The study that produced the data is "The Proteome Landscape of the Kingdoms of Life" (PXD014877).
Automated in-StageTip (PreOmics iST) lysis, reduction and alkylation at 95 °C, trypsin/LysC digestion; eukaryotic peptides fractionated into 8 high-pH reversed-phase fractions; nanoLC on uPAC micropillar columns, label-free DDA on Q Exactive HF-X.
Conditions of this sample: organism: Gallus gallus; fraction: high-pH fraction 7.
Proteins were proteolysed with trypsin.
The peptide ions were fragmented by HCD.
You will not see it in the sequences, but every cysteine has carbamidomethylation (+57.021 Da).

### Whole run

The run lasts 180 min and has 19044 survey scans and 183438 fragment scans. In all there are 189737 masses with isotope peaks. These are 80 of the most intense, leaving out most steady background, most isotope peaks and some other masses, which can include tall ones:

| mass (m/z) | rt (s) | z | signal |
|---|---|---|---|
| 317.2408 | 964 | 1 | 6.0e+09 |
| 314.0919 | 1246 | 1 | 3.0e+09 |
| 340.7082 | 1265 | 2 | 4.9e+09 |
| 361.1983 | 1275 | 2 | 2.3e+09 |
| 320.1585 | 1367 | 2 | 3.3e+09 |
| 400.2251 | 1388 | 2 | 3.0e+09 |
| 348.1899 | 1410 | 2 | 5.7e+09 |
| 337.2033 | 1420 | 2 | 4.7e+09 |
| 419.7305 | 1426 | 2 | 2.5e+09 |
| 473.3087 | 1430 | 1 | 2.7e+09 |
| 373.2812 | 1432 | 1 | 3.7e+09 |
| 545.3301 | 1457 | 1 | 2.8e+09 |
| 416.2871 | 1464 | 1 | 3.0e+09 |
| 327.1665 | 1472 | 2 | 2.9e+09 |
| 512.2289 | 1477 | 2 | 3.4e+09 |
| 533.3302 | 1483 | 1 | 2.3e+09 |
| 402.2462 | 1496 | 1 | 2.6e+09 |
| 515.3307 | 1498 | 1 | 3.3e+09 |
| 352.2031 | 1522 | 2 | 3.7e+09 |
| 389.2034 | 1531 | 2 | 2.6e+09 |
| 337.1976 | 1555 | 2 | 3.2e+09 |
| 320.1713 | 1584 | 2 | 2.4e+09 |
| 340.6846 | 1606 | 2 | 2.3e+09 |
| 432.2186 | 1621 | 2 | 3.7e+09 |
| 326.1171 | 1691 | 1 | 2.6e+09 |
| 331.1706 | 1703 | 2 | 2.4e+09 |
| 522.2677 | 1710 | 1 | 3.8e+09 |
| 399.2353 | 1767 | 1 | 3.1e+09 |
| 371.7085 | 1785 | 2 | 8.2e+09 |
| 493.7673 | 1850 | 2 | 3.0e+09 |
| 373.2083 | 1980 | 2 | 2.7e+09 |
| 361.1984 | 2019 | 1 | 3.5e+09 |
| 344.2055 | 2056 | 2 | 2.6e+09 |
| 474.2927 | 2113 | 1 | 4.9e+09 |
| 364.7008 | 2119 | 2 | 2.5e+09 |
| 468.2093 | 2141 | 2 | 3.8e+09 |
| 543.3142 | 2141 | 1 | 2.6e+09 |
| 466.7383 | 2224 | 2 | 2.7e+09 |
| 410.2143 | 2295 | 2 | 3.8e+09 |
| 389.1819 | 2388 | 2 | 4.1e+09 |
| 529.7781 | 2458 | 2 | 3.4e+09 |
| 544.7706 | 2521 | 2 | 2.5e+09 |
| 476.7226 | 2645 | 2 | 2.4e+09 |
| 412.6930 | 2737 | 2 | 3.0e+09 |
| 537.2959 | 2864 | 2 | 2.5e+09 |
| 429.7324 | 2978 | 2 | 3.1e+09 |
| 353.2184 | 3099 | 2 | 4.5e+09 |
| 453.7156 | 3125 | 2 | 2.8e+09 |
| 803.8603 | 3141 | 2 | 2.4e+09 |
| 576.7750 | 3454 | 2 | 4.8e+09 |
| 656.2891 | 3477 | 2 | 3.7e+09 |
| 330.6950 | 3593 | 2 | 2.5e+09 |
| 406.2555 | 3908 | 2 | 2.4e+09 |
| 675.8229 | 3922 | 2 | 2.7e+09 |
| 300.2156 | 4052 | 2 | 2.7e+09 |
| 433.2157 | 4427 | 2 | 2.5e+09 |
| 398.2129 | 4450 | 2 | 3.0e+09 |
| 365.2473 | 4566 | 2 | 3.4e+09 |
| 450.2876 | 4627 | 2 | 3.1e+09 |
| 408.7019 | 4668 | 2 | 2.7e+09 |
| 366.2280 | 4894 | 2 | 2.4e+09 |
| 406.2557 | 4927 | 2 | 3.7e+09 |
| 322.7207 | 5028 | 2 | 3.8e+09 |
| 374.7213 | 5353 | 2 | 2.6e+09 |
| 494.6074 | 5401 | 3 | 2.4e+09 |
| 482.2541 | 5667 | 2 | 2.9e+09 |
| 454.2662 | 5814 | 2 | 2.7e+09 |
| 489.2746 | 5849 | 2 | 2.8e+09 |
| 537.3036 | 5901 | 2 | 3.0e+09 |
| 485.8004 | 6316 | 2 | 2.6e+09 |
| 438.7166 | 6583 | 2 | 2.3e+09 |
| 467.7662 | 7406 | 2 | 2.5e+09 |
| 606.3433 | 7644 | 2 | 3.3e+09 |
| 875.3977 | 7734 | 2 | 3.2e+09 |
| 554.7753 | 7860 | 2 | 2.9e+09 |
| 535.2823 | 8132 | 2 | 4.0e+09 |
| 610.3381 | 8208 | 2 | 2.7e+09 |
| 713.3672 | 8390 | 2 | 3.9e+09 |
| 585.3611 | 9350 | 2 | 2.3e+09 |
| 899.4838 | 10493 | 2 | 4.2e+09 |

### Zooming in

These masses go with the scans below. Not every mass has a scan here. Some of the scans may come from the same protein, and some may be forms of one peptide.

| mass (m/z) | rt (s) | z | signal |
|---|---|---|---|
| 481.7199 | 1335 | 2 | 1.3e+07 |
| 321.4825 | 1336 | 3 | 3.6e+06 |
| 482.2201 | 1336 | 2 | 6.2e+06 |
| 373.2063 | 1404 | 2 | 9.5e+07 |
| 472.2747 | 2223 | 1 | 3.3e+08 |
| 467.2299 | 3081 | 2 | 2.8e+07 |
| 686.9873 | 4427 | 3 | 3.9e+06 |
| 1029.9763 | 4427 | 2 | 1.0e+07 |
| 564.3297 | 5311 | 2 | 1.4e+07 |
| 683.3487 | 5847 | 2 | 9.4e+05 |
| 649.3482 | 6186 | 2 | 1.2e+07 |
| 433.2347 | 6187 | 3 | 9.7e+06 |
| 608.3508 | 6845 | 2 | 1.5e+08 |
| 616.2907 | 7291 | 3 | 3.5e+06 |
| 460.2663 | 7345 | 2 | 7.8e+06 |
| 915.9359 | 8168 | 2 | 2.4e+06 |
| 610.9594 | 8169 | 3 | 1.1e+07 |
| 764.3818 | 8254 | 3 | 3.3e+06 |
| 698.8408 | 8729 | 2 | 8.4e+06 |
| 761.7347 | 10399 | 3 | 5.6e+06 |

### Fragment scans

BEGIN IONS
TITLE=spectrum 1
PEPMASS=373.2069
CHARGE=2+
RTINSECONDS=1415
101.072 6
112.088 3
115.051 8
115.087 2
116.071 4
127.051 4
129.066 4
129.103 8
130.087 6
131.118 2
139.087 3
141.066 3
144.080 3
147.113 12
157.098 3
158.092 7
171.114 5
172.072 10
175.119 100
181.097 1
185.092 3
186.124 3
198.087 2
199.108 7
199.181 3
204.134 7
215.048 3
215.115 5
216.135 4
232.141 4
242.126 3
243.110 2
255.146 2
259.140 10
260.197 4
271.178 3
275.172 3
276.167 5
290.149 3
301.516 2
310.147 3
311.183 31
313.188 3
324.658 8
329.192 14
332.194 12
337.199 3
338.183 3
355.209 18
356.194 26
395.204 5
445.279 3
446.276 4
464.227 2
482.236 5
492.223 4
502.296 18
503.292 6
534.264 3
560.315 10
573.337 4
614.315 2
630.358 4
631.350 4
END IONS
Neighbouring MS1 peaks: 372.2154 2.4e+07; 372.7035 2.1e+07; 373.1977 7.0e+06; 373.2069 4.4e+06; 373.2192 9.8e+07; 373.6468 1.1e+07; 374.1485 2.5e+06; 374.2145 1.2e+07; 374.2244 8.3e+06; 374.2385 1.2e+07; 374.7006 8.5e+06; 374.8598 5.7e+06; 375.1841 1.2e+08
Candidate: GGGAGLGAGK picked at isotope +1 [99%]
Fragment matches: 115.05 = b2 | 129.10 = y1-H2O | 130.09 = y1-NH3 | 147.11 = y1 | 172.07 = b3 | 186.12 = y2-H2O | 204.13 = y2 | 215.12 = a4 | 243.11 = b4 | 275.17 = y3 | 332.19 = y4 | 395.20 = b6-H2O | 445.28 = y5 | 502.30 = y6 | 573.34 = y7 | 630.36 = y8

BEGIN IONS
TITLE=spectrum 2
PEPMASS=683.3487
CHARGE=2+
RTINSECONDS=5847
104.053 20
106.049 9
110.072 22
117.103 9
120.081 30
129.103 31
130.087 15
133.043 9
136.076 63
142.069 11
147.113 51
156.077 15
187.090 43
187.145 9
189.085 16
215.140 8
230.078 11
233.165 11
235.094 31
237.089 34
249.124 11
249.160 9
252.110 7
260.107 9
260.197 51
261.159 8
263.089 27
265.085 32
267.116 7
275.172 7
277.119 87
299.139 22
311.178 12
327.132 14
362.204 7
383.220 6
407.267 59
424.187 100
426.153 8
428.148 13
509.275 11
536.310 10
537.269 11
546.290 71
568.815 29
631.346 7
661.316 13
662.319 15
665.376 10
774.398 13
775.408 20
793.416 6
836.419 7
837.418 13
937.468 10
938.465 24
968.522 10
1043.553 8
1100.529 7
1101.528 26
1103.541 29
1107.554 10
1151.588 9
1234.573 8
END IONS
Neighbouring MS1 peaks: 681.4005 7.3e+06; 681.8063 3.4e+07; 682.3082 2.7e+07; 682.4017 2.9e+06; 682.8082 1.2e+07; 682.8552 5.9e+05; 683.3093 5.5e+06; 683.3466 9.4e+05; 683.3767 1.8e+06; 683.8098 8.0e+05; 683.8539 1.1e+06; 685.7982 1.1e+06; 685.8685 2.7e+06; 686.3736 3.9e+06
Candidate: DNPASHLHFSIK [99%]
Fragment matches: 110.07 = Imm-H | 120.08 = Imm-F | 129.10 = y1-H2O | 130.09 = y1-NH3 | 147.11 = y1 | 230.08 = b2 | 260.20 = y2 | 299.14 = a3 | 327.13 = b3 | 568.82 = y10(2+)
Apparently also in the isolation window: MMYYLDPSSQK (2+), giving 263.09 = b2 | 275.17 = y2 | 362.20 = y3 | 426.15 = b3 | 546.29 = y5 | 661.32 = y6 | 774.40 = y7 | 937.47 = y8 | 1100.53 = y9

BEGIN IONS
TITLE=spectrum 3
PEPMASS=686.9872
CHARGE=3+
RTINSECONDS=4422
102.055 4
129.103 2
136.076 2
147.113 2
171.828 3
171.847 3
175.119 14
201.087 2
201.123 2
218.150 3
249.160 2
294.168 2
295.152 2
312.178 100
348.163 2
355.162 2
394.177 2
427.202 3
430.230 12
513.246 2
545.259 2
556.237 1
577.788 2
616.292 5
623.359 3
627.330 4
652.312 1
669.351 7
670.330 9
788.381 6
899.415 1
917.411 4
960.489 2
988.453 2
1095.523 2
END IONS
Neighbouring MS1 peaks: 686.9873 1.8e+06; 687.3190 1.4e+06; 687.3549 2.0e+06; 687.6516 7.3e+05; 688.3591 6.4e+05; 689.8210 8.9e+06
Candidate: LSESVGSGPGAEAETAADPDAK [90%]
Fragment matches: 102.06 = Imm-E | 129.10 = y1-H2O | 147.11 = y1 | 201.12 = b2 | 218.15 = y2 | 430.23 = y4 | 545.26 = y5 | 616.29 = y6 | 788.38 = y8 | 899.42 = y9-H2O | 917.41 = y9 | 988.45 = y10

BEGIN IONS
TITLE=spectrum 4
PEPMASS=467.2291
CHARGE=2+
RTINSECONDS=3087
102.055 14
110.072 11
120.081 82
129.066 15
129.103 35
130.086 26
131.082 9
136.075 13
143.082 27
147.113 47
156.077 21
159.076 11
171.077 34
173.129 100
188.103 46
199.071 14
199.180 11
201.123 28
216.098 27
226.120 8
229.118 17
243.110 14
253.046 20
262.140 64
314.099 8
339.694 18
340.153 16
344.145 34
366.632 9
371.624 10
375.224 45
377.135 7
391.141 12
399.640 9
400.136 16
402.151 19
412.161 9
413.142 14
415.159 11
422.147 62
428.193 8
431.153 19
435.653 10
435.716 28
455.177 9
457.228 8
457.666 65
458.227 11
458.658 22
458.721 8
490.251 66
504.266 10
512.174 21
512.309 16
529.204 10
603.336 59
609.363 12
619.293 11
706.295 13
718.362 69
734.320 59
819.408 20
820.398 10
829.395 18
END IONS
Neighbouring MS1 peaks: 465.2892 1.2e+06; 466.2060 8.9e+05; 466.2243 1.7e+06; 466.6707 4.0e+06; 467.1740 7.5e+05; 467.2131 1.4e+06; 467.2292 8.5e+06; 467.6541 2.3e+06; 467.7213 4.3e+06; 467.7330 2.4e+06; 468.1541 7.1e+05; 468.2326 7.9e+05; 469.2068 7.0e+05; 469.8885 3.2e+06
Candidate: NTDIDLDK [50%]; else NTDLDLDK [50%]
The I/L forms fit the peaks equally well.
Fragment matches under the best match: 129.10 = y1-H2O | 130.09 = y1-NH3 | 147.11 = y1 | 188.10 = a2 | 199.07 = b2-NH3 | 216.10 = b2 | 262.14 = y2 | 314.10 = b3-NH3 | 344.15 = internal DID | 375.22 = y3 | 457.23 = internal DIDL | 458.23 = parent-H2O(2+) | 458.72 = parent-NH3(2+) | 490.25 = y4 | 603.34 = y5 | 718.36 = y6 | 819.41 = y7

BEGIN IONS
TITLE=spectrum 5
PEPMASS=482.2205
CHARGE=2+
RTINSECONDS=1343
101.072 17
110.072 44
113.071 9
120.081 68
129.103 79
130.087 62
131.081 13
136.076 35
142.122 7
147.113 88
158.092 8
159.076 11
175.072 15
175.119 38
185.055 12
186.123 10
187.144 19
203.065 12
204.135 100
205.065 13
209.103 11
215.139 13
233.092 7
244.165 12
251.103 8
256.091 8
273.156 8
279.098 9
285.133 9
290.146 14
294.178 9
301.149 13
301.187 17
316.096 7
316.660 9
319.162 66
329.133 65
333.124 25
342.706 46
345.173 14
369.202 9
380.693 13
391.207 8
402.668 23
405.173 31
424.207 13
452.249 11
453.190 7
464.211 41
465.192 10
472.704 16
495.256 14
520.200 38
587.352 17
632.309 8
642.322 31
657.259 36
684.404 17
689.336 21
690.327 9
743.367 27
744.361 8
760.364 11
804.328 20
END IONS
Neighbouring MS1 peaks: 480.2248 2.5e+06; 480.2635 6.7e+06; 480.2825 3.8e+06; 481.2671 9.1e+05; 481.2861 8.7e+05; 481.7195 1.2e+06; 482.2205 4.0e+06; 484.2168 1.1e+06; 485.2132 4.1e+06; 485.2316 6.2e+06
Candidate: DSAGHGSGFK picked at isotope +1 [99%]
Fragment matches: 110.07 = Imm-H | 120.08 = Imm-F | 129.10 = y1-H2O | 130.09 = y1-NH3 | 147.11 = y1 | 175.07 = a2 | 185.06 = b2-H2O | 203.07 = b2 | 256.09 = b3-H2O | 294.18 = y2 | 316.66 = y6(2+) | 345.17 = y7(2+) | 380.69 = y8(2+) | 424.21 = y9(2+) | 495.26 = y5 | 632.31 = y6 | 689.34 = y7 | 760.36 = y8

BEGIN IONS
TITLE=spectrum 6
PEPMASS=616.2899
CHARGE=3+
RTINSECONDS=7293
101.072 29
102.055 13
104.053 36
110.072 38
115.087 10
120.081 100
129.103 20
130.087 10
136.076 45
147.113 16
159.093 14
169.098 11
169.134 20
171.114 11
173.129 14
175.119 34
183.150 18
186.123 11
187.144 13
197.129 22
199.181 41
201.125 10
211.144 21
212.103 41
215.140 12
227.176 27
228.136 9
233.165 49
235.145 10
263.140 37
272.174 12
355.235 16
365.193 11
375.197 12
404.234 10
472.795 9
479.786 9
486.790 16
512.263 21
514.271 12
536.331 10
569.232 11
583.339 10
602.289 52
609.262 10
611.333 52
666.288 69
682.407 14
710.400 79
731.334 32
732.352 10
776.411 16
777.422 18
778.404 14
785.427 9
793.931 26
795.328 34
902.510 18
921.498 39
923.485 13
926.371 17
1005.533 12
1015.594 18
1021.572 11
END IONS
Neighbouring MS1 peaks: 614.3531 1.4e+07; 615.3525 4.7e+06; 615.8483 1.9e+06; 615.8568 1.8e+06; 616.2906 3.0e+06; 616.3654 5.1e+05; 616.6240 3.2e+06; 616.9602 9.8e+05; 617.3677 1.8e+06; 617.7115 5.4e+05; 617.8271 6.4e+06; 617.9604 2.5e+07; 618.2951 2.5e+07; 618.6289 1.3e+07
Candidate: GGLHFVVPNMEGSM(ox)AER [99%]
Fragment matches: 102.06 = Imm-E | 104.05 = Imm-M | 110.07 = Imm-H | 120.08 = Imm-F | 175.12 = y1 | 228.14 = b3 | 365.19 = b4 | 375.20 = y3 | 404.23 = b8(2+) | 512.26 = b5 | 569.23 = y10(2+) | 583.34 = a6 | 602.29 = y6-CH4SO | 609.26 = y5 | 611.33 = b6 | 666.29 = y6 | 682.41 = a7 | 710.40 = b7 | 731.33 = y7-CH4SO | 795.33 = y7 | 921.50 = b9 | 926.37 = y8

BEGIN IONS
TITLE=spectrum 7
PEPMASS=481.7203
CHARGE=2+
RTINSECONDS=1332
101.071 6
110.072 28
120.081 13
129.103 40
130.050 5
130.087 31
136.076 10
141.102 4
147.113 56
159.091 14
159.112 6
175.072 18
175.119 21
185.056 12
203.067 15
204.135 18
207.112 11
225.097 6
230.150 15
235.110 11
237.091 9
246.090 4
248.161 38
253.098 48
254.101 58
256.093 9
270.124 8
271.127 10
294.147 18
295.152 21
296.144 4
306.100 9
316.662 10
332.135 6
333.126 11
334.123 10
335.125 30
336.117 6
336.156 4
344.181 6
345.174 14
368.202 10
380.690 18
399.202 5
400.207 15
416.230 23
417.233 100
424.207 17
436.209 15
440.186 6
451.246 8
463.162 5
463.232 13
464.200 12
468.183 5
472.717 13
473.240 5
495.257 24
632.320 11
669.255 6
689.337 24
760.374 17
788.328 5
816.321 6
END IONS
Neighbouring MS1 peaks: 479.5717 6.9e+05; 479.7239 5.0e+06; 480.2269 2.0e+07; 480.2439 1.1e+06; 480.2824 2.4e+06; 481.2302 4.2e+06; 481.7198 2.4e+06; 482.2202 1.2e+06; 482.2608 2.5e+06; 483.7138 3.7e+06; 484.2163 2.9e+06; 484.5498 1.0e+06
Candidate: DSAGHGSGFK [99%]
Fragment matches: 110.07 = Imm-H | 120.08 = Imm-F | 129.10 = y1-H2O | 130.09 = y1-NH3 | 147.11 = y1 | 175.07 = a2 | 185.06 = b2-H2O | 203.07 = b2 | 254.10 = b6-H2O(2+) | 256.09 = b3-H2O | 316.66 = y6(2+) | 345.17 = y7(2+) | 380.69 = y8(2+) | 424.21 = y9(2+) | 468.18 = b5 | 472.72 = parent-H2O(2+) | 495.26 = y5 | 632.32 = y6 | 669.26 = b8 | 689.34 = y7 | 760.37 = y8 | 788.33 = a9 | 816.32 = b9

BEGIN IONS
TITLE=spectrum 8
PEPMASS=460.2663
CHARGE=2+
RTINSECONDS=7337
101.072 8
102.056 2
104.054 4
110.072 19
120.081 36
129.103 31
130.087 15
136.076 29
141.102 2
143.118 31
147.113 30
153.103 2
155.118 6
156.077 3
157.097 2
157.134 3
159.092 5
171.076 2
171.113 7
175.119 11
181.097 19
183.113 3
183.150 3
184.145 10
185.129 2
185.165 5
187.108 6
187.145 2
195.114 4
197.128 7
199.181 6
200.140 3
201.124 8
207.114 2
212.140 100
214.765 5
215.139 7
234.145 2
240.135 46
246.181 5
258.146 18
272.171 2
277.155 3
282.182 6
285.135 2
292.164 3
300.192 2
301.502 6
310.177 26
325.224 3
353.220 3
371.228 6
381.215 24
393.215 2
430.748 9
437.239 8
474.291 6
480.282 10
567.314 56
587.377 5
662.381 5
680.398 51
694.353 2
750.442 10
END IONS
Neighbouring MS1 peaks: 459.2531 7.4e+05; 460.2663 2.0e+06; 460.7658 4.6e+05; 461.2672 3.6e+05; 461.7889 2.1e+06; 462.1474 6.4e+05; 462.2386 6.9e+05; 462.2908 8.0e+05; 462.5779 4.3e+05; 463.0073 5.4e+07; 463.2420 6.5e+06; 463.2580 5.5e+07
Candidate: AAPLSVFSK [98%]
Fragment matches: 120.08 = Imm-F | 129.10 = y1-H2O | 130.09 = y1-NH3 | 147.11 = y1 | 183.11 = internal LS-H2O | 187.11 = internal SV | 201.12 = internal LS | 212.14 = a3 | 234.15 = y2 | 240.14 = b3 | 282.18 = internal APL | 300.19 = internal LSV | 325.22 = a4 | 353.22 = b4 | 381.22 = y3 | 480.28 = y4 | 567.31 = y5 | 680.40 = y6

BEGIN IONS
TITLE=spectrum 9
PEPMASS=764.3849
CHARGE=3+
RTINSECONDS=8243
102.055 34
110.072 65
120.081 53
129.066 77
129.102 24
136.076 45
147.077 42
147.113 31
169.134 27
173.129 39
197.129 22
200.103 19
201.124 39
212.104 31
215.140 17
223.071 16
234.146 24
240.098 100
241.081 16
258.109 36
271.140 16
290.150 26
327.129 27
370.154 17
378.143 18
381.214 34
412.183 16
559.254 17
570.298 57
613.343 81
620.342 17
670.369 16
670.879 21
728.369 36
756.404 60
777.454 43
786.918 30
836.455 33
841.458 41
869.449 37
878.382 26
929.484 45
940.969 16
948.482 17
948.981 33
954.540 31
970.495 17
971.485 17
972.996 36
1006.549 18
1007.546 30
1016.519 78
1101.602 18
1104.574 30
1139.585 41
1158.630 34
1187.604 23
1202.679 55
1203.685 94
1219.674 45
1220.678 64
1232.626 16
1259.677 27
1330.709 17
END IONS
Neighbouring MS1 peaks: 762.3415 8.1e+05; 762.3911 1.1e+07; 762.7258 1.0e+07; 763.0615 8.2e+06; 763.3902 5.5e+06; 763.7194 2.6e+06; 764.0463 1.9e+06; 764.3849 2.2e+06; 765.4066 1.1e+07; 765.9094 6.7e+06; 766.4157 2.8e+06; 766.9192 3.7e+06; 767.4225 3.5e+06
Candidate: EQSSGEVTMHPVSAAPLSVFSK picked at isotope +3 [90%]
Fragment matches: 102.06 = a1 | 110.07 = Imm-H | 120.08 = Imm-F | 129.10 = y1-H2O | 147.11 = y1 | 234.15 = y2 | 240.10 = b2-H2O | 241.08 = b2-NH3 | 258.11 = b2 | 327.13 = b3-H2O | 370.15 = internal TMH | 381.21 = y3 | 670.37 = y13(2+) | 777.45 = y7 | 1006.55 = y10 | 1007.55 = y10 isotope | 1202.68 = y12 | 1203.69 = y12 isotope

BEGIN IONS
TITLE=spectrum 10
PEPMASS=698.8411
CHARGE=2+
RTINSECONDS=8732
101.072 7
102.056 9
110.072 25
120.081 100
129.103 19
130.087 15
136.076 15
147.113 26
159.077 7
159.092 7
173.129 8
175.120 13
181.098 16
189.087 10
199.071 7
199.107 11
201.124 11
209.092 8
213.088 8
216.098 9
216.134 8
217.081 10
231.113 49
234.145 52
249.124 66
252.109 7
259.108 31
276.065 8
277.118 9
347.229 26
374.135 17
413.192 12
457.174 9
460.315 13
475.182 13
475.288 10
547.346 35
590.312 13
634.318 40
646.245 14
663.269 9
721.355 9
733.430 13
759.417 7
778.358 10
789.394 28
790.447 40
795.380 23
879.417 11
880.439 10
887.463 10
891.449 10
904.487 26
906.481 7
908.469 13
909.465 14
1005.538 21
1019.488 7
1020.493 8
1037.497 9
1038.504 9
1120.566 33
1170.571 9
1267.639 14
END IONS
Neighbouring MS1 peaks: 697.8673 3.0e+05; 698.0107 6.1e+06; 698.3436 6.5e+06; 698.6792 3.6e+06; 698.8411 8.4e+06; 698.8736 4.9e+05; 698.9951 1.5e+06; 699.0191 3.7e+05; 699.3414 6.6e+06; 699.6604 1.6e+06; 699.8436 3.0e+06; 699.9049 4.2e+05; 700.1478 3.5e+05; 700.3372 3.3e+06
Candidate: EFDTNGWSLLSK [99%]
Fragment matches: 102.06 = a1 | 120.08 = Imm-F | 129.10 = y1-H2O | 130.09 = y1-NH3 | 147.11 = y1 | 159.09 = Imm-W | 173.13 = internal SL-CO | 189.09 = internal DT-CO | 199.07 = internal DT-H2O | 201.12 = internal SL | 216.10 = internal TN | 216.13 = y2-H2O | 217.08 = internal DT | 234.15 = y2 | 249.12 = a2 | 259.11 = b2-H2O | 277.12 = b2 | 347.23 = y3 | 374.14 = b3-H2O | 460.32 = y4 | 475.18 = b4-H2O | 547.35 = y5 | 634.32 = y11(2+) | 646.25 = b6-H2O | 733.43 = y6 | 790.45 = y7 | 887.46 = y8-NH3 | 904.49 = y8 | 1005.54 = y9 | 1120.57 = y10 | 1267.64 = y11

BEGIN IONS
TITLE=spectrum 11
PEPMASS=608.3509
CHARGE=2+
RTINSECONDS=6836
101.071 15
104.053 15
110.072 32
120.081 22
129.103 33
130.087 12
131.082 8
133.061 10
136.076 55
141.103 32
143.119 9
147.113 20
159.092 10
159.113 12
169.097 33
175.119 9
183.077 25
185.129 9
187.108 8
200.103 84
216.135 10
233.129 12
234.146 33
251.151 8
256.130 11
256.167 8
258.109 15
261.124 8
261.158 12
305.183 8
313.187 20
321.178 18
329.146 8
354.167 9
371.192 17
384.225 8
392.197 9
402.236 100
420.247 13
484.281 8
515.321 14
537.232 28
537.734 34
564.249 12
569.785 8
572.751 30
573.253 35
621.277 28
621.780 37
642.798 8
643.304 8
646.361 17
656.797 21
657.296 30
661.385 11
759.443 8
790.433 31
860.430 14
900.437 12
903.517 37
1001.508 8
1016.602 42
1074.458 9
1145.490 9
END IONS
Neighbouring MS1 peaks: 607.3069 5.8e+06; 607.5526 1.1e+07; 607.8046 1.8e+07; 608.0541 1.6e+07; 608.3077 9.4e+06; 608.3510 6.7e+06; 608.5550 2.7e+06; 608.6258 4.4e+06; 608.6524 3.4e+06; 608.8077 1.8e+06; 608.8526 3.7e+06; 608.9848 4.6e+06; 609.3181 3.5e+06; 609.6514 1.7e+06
Candidate: AQILEQIVSSK [99%]
Fragment matches: 101.07 = Imm-Q | 129.10 = y1-H2O | 130.09 = y1-NH3 | 147.11 = y1 | 183.08 = b2-NH3 | 200.10 = b2 | 216.14 = y2-H2O | 234.15 = y2 | 313.19 = b3 | 321.18 = y3 | 371.19 = internal LEQ | 402.24 = y4-H2O | 420.25 = y4 | 484.28 = internal QILE | 515.32 = y5-H2O | 661.39 = y6 | 790.43 = y7 | 903.52 = y8 | 1016.60 = y9

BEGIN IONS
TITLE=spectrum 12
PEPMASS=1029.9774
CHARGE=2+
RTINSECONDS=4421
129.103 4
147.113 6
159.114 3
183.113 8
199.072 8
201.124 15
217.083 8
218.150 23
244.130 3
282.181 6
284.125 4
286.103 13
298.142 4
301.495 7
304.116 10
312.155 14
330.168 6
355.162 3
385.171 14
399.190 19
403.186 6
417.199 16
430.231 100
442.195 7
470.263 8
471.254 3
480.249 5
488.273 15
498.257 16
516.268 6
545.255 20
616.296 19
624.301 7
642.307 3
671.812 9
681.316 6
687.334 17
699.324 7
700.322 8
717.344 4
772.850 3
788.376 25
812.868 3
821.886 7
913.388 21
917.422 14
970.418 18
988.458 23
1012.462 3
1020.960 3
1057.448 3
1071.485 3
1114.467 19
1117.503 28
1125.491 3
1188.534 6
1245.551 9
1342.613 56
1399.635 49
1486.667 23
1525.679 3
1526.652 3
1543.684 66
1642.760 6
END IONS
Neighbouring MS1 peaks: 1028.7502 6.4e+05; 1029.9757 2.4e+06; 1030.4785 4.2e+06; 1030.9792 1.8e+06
The same neutral mass as scan 3, in a different charge state and at about the same time. Recurring here: scan 3's y1, y2, y4, y5, y6, y8, y9 and y10.
Candidate: LSESVGSGPGAEAETAADPDAK [99%]
Fragment matches: 129.10 = y1-H2O | 147.11 = y1 | 183.11 = b2-H2O | 199.07 = internal SE-H2O | 201.12 = b2 | 217.08 = internal SE | 218.15 = y2 | 244.13 = internal SVG | 284.13 = internal ADP | 286.10 = internal SES-H2O | 304.12 = internal SES | 312.16 = b3-H2O | 330.17 = b3 | 355.16 = internal PGAE | 399.19 = b4-H2O | 403.19 = internal SESV | 417.20 = b4 | 430.23 = y4 | 488.27 = a5 | 498.26 = b5-H2O | 516.27 = b5 | 545.26 = y5 | 616.30 = y6 | 642.31 = b7-H2O | 671.81 = y14(2+) | 687.33 = y7 | 699.32 = b8-H2O | 700.32 = y15(2+) | 717.34 = b8 | 788.38 = y8 | 812.87 = y18-H2O(2+) | 821.89 = y18(2+) | 917.42 = y9 | 988.46 = y10 | 1117.50 = y11 | 1188.53 = y12 | 1245.55 = y13 | 1342.61 = y14 | 1399.64 = y15 | 1486.67 = y16 | 1525.68 = y17-H2O | 1526.65 = y17-NH3 | 1543.68 = y17 | 1642.76 = y18

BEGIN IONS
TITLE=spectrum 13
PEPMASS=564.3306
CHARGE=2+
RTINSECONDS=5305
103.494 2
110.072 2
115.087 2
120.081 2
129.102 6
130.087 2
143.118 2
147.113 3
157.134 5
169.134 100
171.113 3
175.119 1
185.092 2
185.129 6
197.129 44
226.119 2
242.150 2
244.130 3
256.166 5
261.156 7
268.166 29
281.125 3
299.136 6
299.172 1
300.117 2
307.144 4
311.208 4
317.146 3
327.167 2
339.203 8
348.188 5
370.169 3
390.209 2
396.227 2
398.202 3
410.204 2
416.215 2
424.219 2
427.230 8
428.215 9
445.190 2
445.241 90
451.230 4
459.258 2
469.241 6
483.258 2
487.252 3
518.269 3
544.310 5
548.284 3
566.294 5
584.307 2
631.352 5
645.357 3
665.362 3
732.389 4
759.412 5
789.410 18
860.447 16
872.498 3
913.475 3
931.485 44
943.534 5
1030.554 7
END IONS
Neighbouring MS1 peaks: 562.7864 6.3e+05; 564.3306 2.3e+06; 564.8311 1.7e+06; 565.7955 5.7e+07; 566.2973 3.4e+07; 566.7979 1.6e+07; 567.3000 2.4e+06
Candidate: ALALQLQSQR [90%]
Fragment matches: 157.13 = a2 | 175.12 = y1 | 185.13 = b2 | 256.17 = b3 | 390.21 = y3 | 518.27 = y4 | 631.35 = y5 | 759.41 = y6 | 872.50 = y7 | 943.53 = y8

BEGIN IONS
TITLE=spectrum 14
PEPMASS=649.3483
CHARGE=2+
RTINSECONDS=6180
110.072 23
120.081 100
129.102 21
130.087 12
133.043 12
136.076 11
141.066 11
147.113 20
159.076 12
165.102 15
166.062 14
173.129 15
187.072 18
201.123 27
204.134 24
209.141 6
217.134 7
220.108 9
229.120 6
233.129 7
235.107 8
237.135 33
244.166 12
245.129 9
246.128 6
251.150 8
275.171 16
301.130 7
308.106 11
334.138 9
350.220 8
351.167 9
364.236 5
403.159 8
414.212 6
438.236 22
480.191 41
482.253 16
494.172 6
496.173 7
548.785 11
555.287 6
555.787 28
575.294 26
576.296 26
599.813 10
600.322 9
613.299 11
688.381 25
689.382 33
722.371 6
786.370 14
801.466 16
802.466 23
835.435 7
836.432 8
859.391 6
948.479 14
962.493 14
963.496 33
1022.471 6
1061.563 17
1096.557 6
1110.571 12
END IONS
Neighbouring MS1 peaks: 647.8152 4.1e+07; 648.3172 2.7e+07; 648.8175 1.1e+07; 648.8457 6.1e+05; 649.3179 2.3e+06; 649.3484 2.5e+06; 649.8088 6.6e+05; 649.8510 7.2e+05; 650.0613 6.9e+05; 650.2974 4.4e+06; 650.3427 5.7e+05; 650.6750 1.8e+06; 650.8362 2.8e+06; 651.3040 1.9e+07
Candidate: VHINFSLDQPK [99%]
Fragment matches: 110.07 = Imm-H | 120.08 = Imm-F | 129.10 = y1-H2O | 130.09 = y1-NH3 | 147.11 = y1 | 209.14 = a2 | 237.14 = b2 | 244.17 = y2 | 350.22 = b3 | 576.30 = b10(2+) | 599.81 = y10(2+) | 948.48 = y8 | 1061.56 = y9

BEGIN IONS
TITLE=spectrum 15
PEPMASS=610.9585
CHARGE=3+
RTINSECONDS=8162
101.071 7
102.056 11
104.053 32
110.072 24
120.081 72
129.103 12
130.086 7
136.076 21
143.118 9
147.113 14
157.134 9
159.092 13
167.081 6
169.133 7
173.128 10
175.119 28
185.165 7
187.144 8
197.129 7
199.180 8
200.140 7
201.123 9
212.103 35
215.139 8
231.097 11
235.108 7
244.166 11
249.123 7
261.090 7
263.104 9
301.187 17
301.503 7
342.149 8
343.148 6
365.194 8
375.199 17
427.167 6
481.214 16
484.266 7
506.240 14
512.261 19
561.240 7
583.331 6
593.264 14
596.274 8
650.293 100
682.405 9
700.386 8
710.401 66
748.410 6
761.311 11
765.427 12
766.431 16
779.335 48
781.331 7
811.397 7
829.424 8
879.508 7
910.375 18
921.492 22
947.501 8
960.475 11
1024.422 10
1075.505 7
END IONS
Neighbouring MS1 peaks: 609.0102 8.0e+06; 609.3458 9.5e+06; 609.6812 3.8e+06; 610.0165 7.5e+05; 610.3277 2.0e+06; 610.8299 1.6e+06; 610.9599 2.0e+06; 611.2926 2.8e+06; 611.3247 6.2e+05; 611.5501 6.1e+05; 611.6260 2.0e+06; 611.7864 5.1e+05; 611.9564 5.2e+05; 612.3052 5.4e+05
Against scan 6, the neutral mass is about 15.99 Da lighter. Shared peaks include that scan's b4, b5, b7, b9, y1 and y3. Moved by the same mass, divided by the ion's charge: that scan's y6 to 650.29, y7 to 779.34, y8 to 910.38, y10(2+) to 561.24.
Candidate: GGLHFVVPNMEGSMAER [99%]
Fragment matches: 102.06 = Imm-E | 104.05 = Imm-M | 110.07 = Imm-H | 120.08 = Imm-F | 169.13 = internal VP-CO | 175.12 = y1 | 197.13 = internal VP | 200.14 = a3 | 212.10 = internal PN | 261.09 = internal ME | 365.19 = b4 | 375.20 = y3 | 484.27 = a5 | 506.24 = y4 | 512.26 = b5 | 561.24 = y10(2+) | 650.29 = y6 | 682.41 = a7 | 710.40 = b7 | 779.34 = y7 | 910.38 = y8 | 921.49 = b9 | 1024.42 = y9

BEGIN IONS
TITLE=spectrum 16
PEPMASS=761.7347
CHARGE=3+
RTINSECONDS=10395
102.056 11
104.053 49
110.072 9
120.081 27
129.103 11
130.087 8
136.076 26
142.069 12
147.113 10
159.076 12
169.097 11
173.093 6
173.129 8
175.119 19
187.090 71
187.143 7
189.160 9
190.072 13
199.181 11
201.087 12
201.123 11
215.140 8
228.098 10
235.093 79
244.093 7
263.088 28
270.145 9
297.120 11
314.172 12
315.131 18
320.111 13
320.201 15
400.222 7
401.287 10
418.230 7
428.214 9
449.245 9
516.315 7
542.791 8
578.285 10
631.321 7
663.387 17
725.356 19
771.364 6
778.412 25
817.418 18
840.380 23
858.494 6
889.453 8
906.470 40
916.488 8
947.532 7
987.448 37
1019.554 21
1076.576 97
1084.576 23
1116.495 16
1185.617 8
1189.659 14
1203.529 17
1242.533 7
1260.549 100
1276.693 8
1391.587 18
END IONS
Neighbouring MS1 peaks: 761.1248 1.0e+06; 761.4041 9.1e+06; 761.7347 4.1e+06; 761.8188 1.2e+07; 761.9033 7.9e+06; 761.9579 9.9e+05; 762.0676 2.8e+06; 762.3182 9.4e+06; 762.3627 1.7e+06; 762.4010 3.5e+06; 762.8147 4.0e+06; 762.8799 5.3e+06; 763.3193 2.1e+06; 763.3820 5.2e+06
Candidate: AELIDALAN(deam)SVTPAVSVNNEVR [60%]; else AELIDALANSVTPAVSVNNEVR picked at isotope +1 [25%]
Either deamidation, or the instrument picked a heavier isotope.
Fragment matches under the best match: 102.06 = Imm-E | 173.09 = a2 | 175.12 = y1 | 201.09 = b2 | 314.17 = b3 | 542.79 = y10(2+) | 631.32 = y5 | 817.42 = y7 | 916.49 = y8 | 1084.58 = y10 | 1185.62 = y11

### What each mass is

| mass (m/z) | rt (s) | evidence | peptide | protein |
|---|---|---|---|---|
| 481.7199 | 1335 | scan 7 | DSAGHGSGFK | SENP1 |
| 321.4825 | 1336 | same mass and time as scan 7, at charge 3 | DSAGHGSGFK | SENP1 |
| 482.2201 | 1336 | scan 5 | DSAGHGSGFK picked at isotope +1 | SENP1 |
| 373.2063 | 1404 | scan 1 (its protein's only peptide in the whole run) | GGGAGLGAGK picked at isotope +1 | FAM32A (rests on one peptide) |
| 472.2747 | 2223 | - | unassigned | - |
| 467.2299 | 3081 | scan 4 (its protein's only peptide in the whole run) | NTDIDLDK (I or L uncertain) | MED17 (rests on one peptide) |
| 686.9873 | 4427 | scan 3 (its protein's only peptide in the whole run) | LSESVGSGPGAEAETAADPDAK | CENPH (rests on one peptide) |
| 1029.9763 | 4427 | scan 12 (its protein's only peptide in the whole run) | LSESVGSGPGAEAETAADPDAK | CENPH (rests on one peptide) |
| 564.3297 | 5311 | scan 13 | ALALQLQSQR | SENP1 |
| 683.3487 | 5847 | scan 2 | DNPASHLHFSIK | TAF2 |
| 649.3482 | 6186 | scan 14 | VHINFSLDQPK | TAF2 |
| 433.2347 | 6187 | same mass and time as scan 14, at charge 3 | VHINFSLDQPK | TAF2 |
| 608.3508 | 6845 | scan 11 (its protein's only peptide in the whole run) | AQILEQIVSSK | FAM32A (rests on one peptide) |
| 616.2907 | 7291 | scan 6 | GGLHFVVPNMEGSM(ox)AER | TAF2 |
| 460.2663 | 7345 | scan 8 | AAPLSVFSK | TAF2 |
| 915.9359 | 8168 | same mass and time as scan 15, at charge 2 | GGLHFVVPNMEGSMAER | TAF2 |
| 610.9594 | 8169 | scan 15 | GGLHFVVPNMEGSMAER | TAF2 |
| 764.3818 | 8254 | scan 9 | EQSSGEVTMHPVSAAPLSVFSK picked at isotope +3 | TAF2 |
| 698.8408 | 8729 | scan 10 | EFDTNGWSLLSK | SENP1 |
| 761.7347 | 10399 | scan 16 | AELIDALAN(deam)SVTPAVSVNNEVR (uncertain) | TAF2 |

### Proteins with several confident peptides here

- Scans 1 and 11: 2 peptides of Family with sequence similarity 32 member A (FAM32A, A0A1D5PDZ1). These scans cover residues 16-25 and 35-45 of its 112 residues.
- Scans 2, 6, 8, 9, 14, 15 and 16: 6 peptides of Transcription initiation factor TFIID subunit 2 (TAF2, Q5ZIT8). These scans cover residues 136-163, 415-426, 786-807 and 1115-1136 of its 1168 residues.
- Scans 5, 7, 10 and 13: 3 peptides of SUMO specific peptidase 1 (SENP1, A0A8V1A2A9). These scans cover residues 73-82, 402-411 and 592-603 of its 658 residues.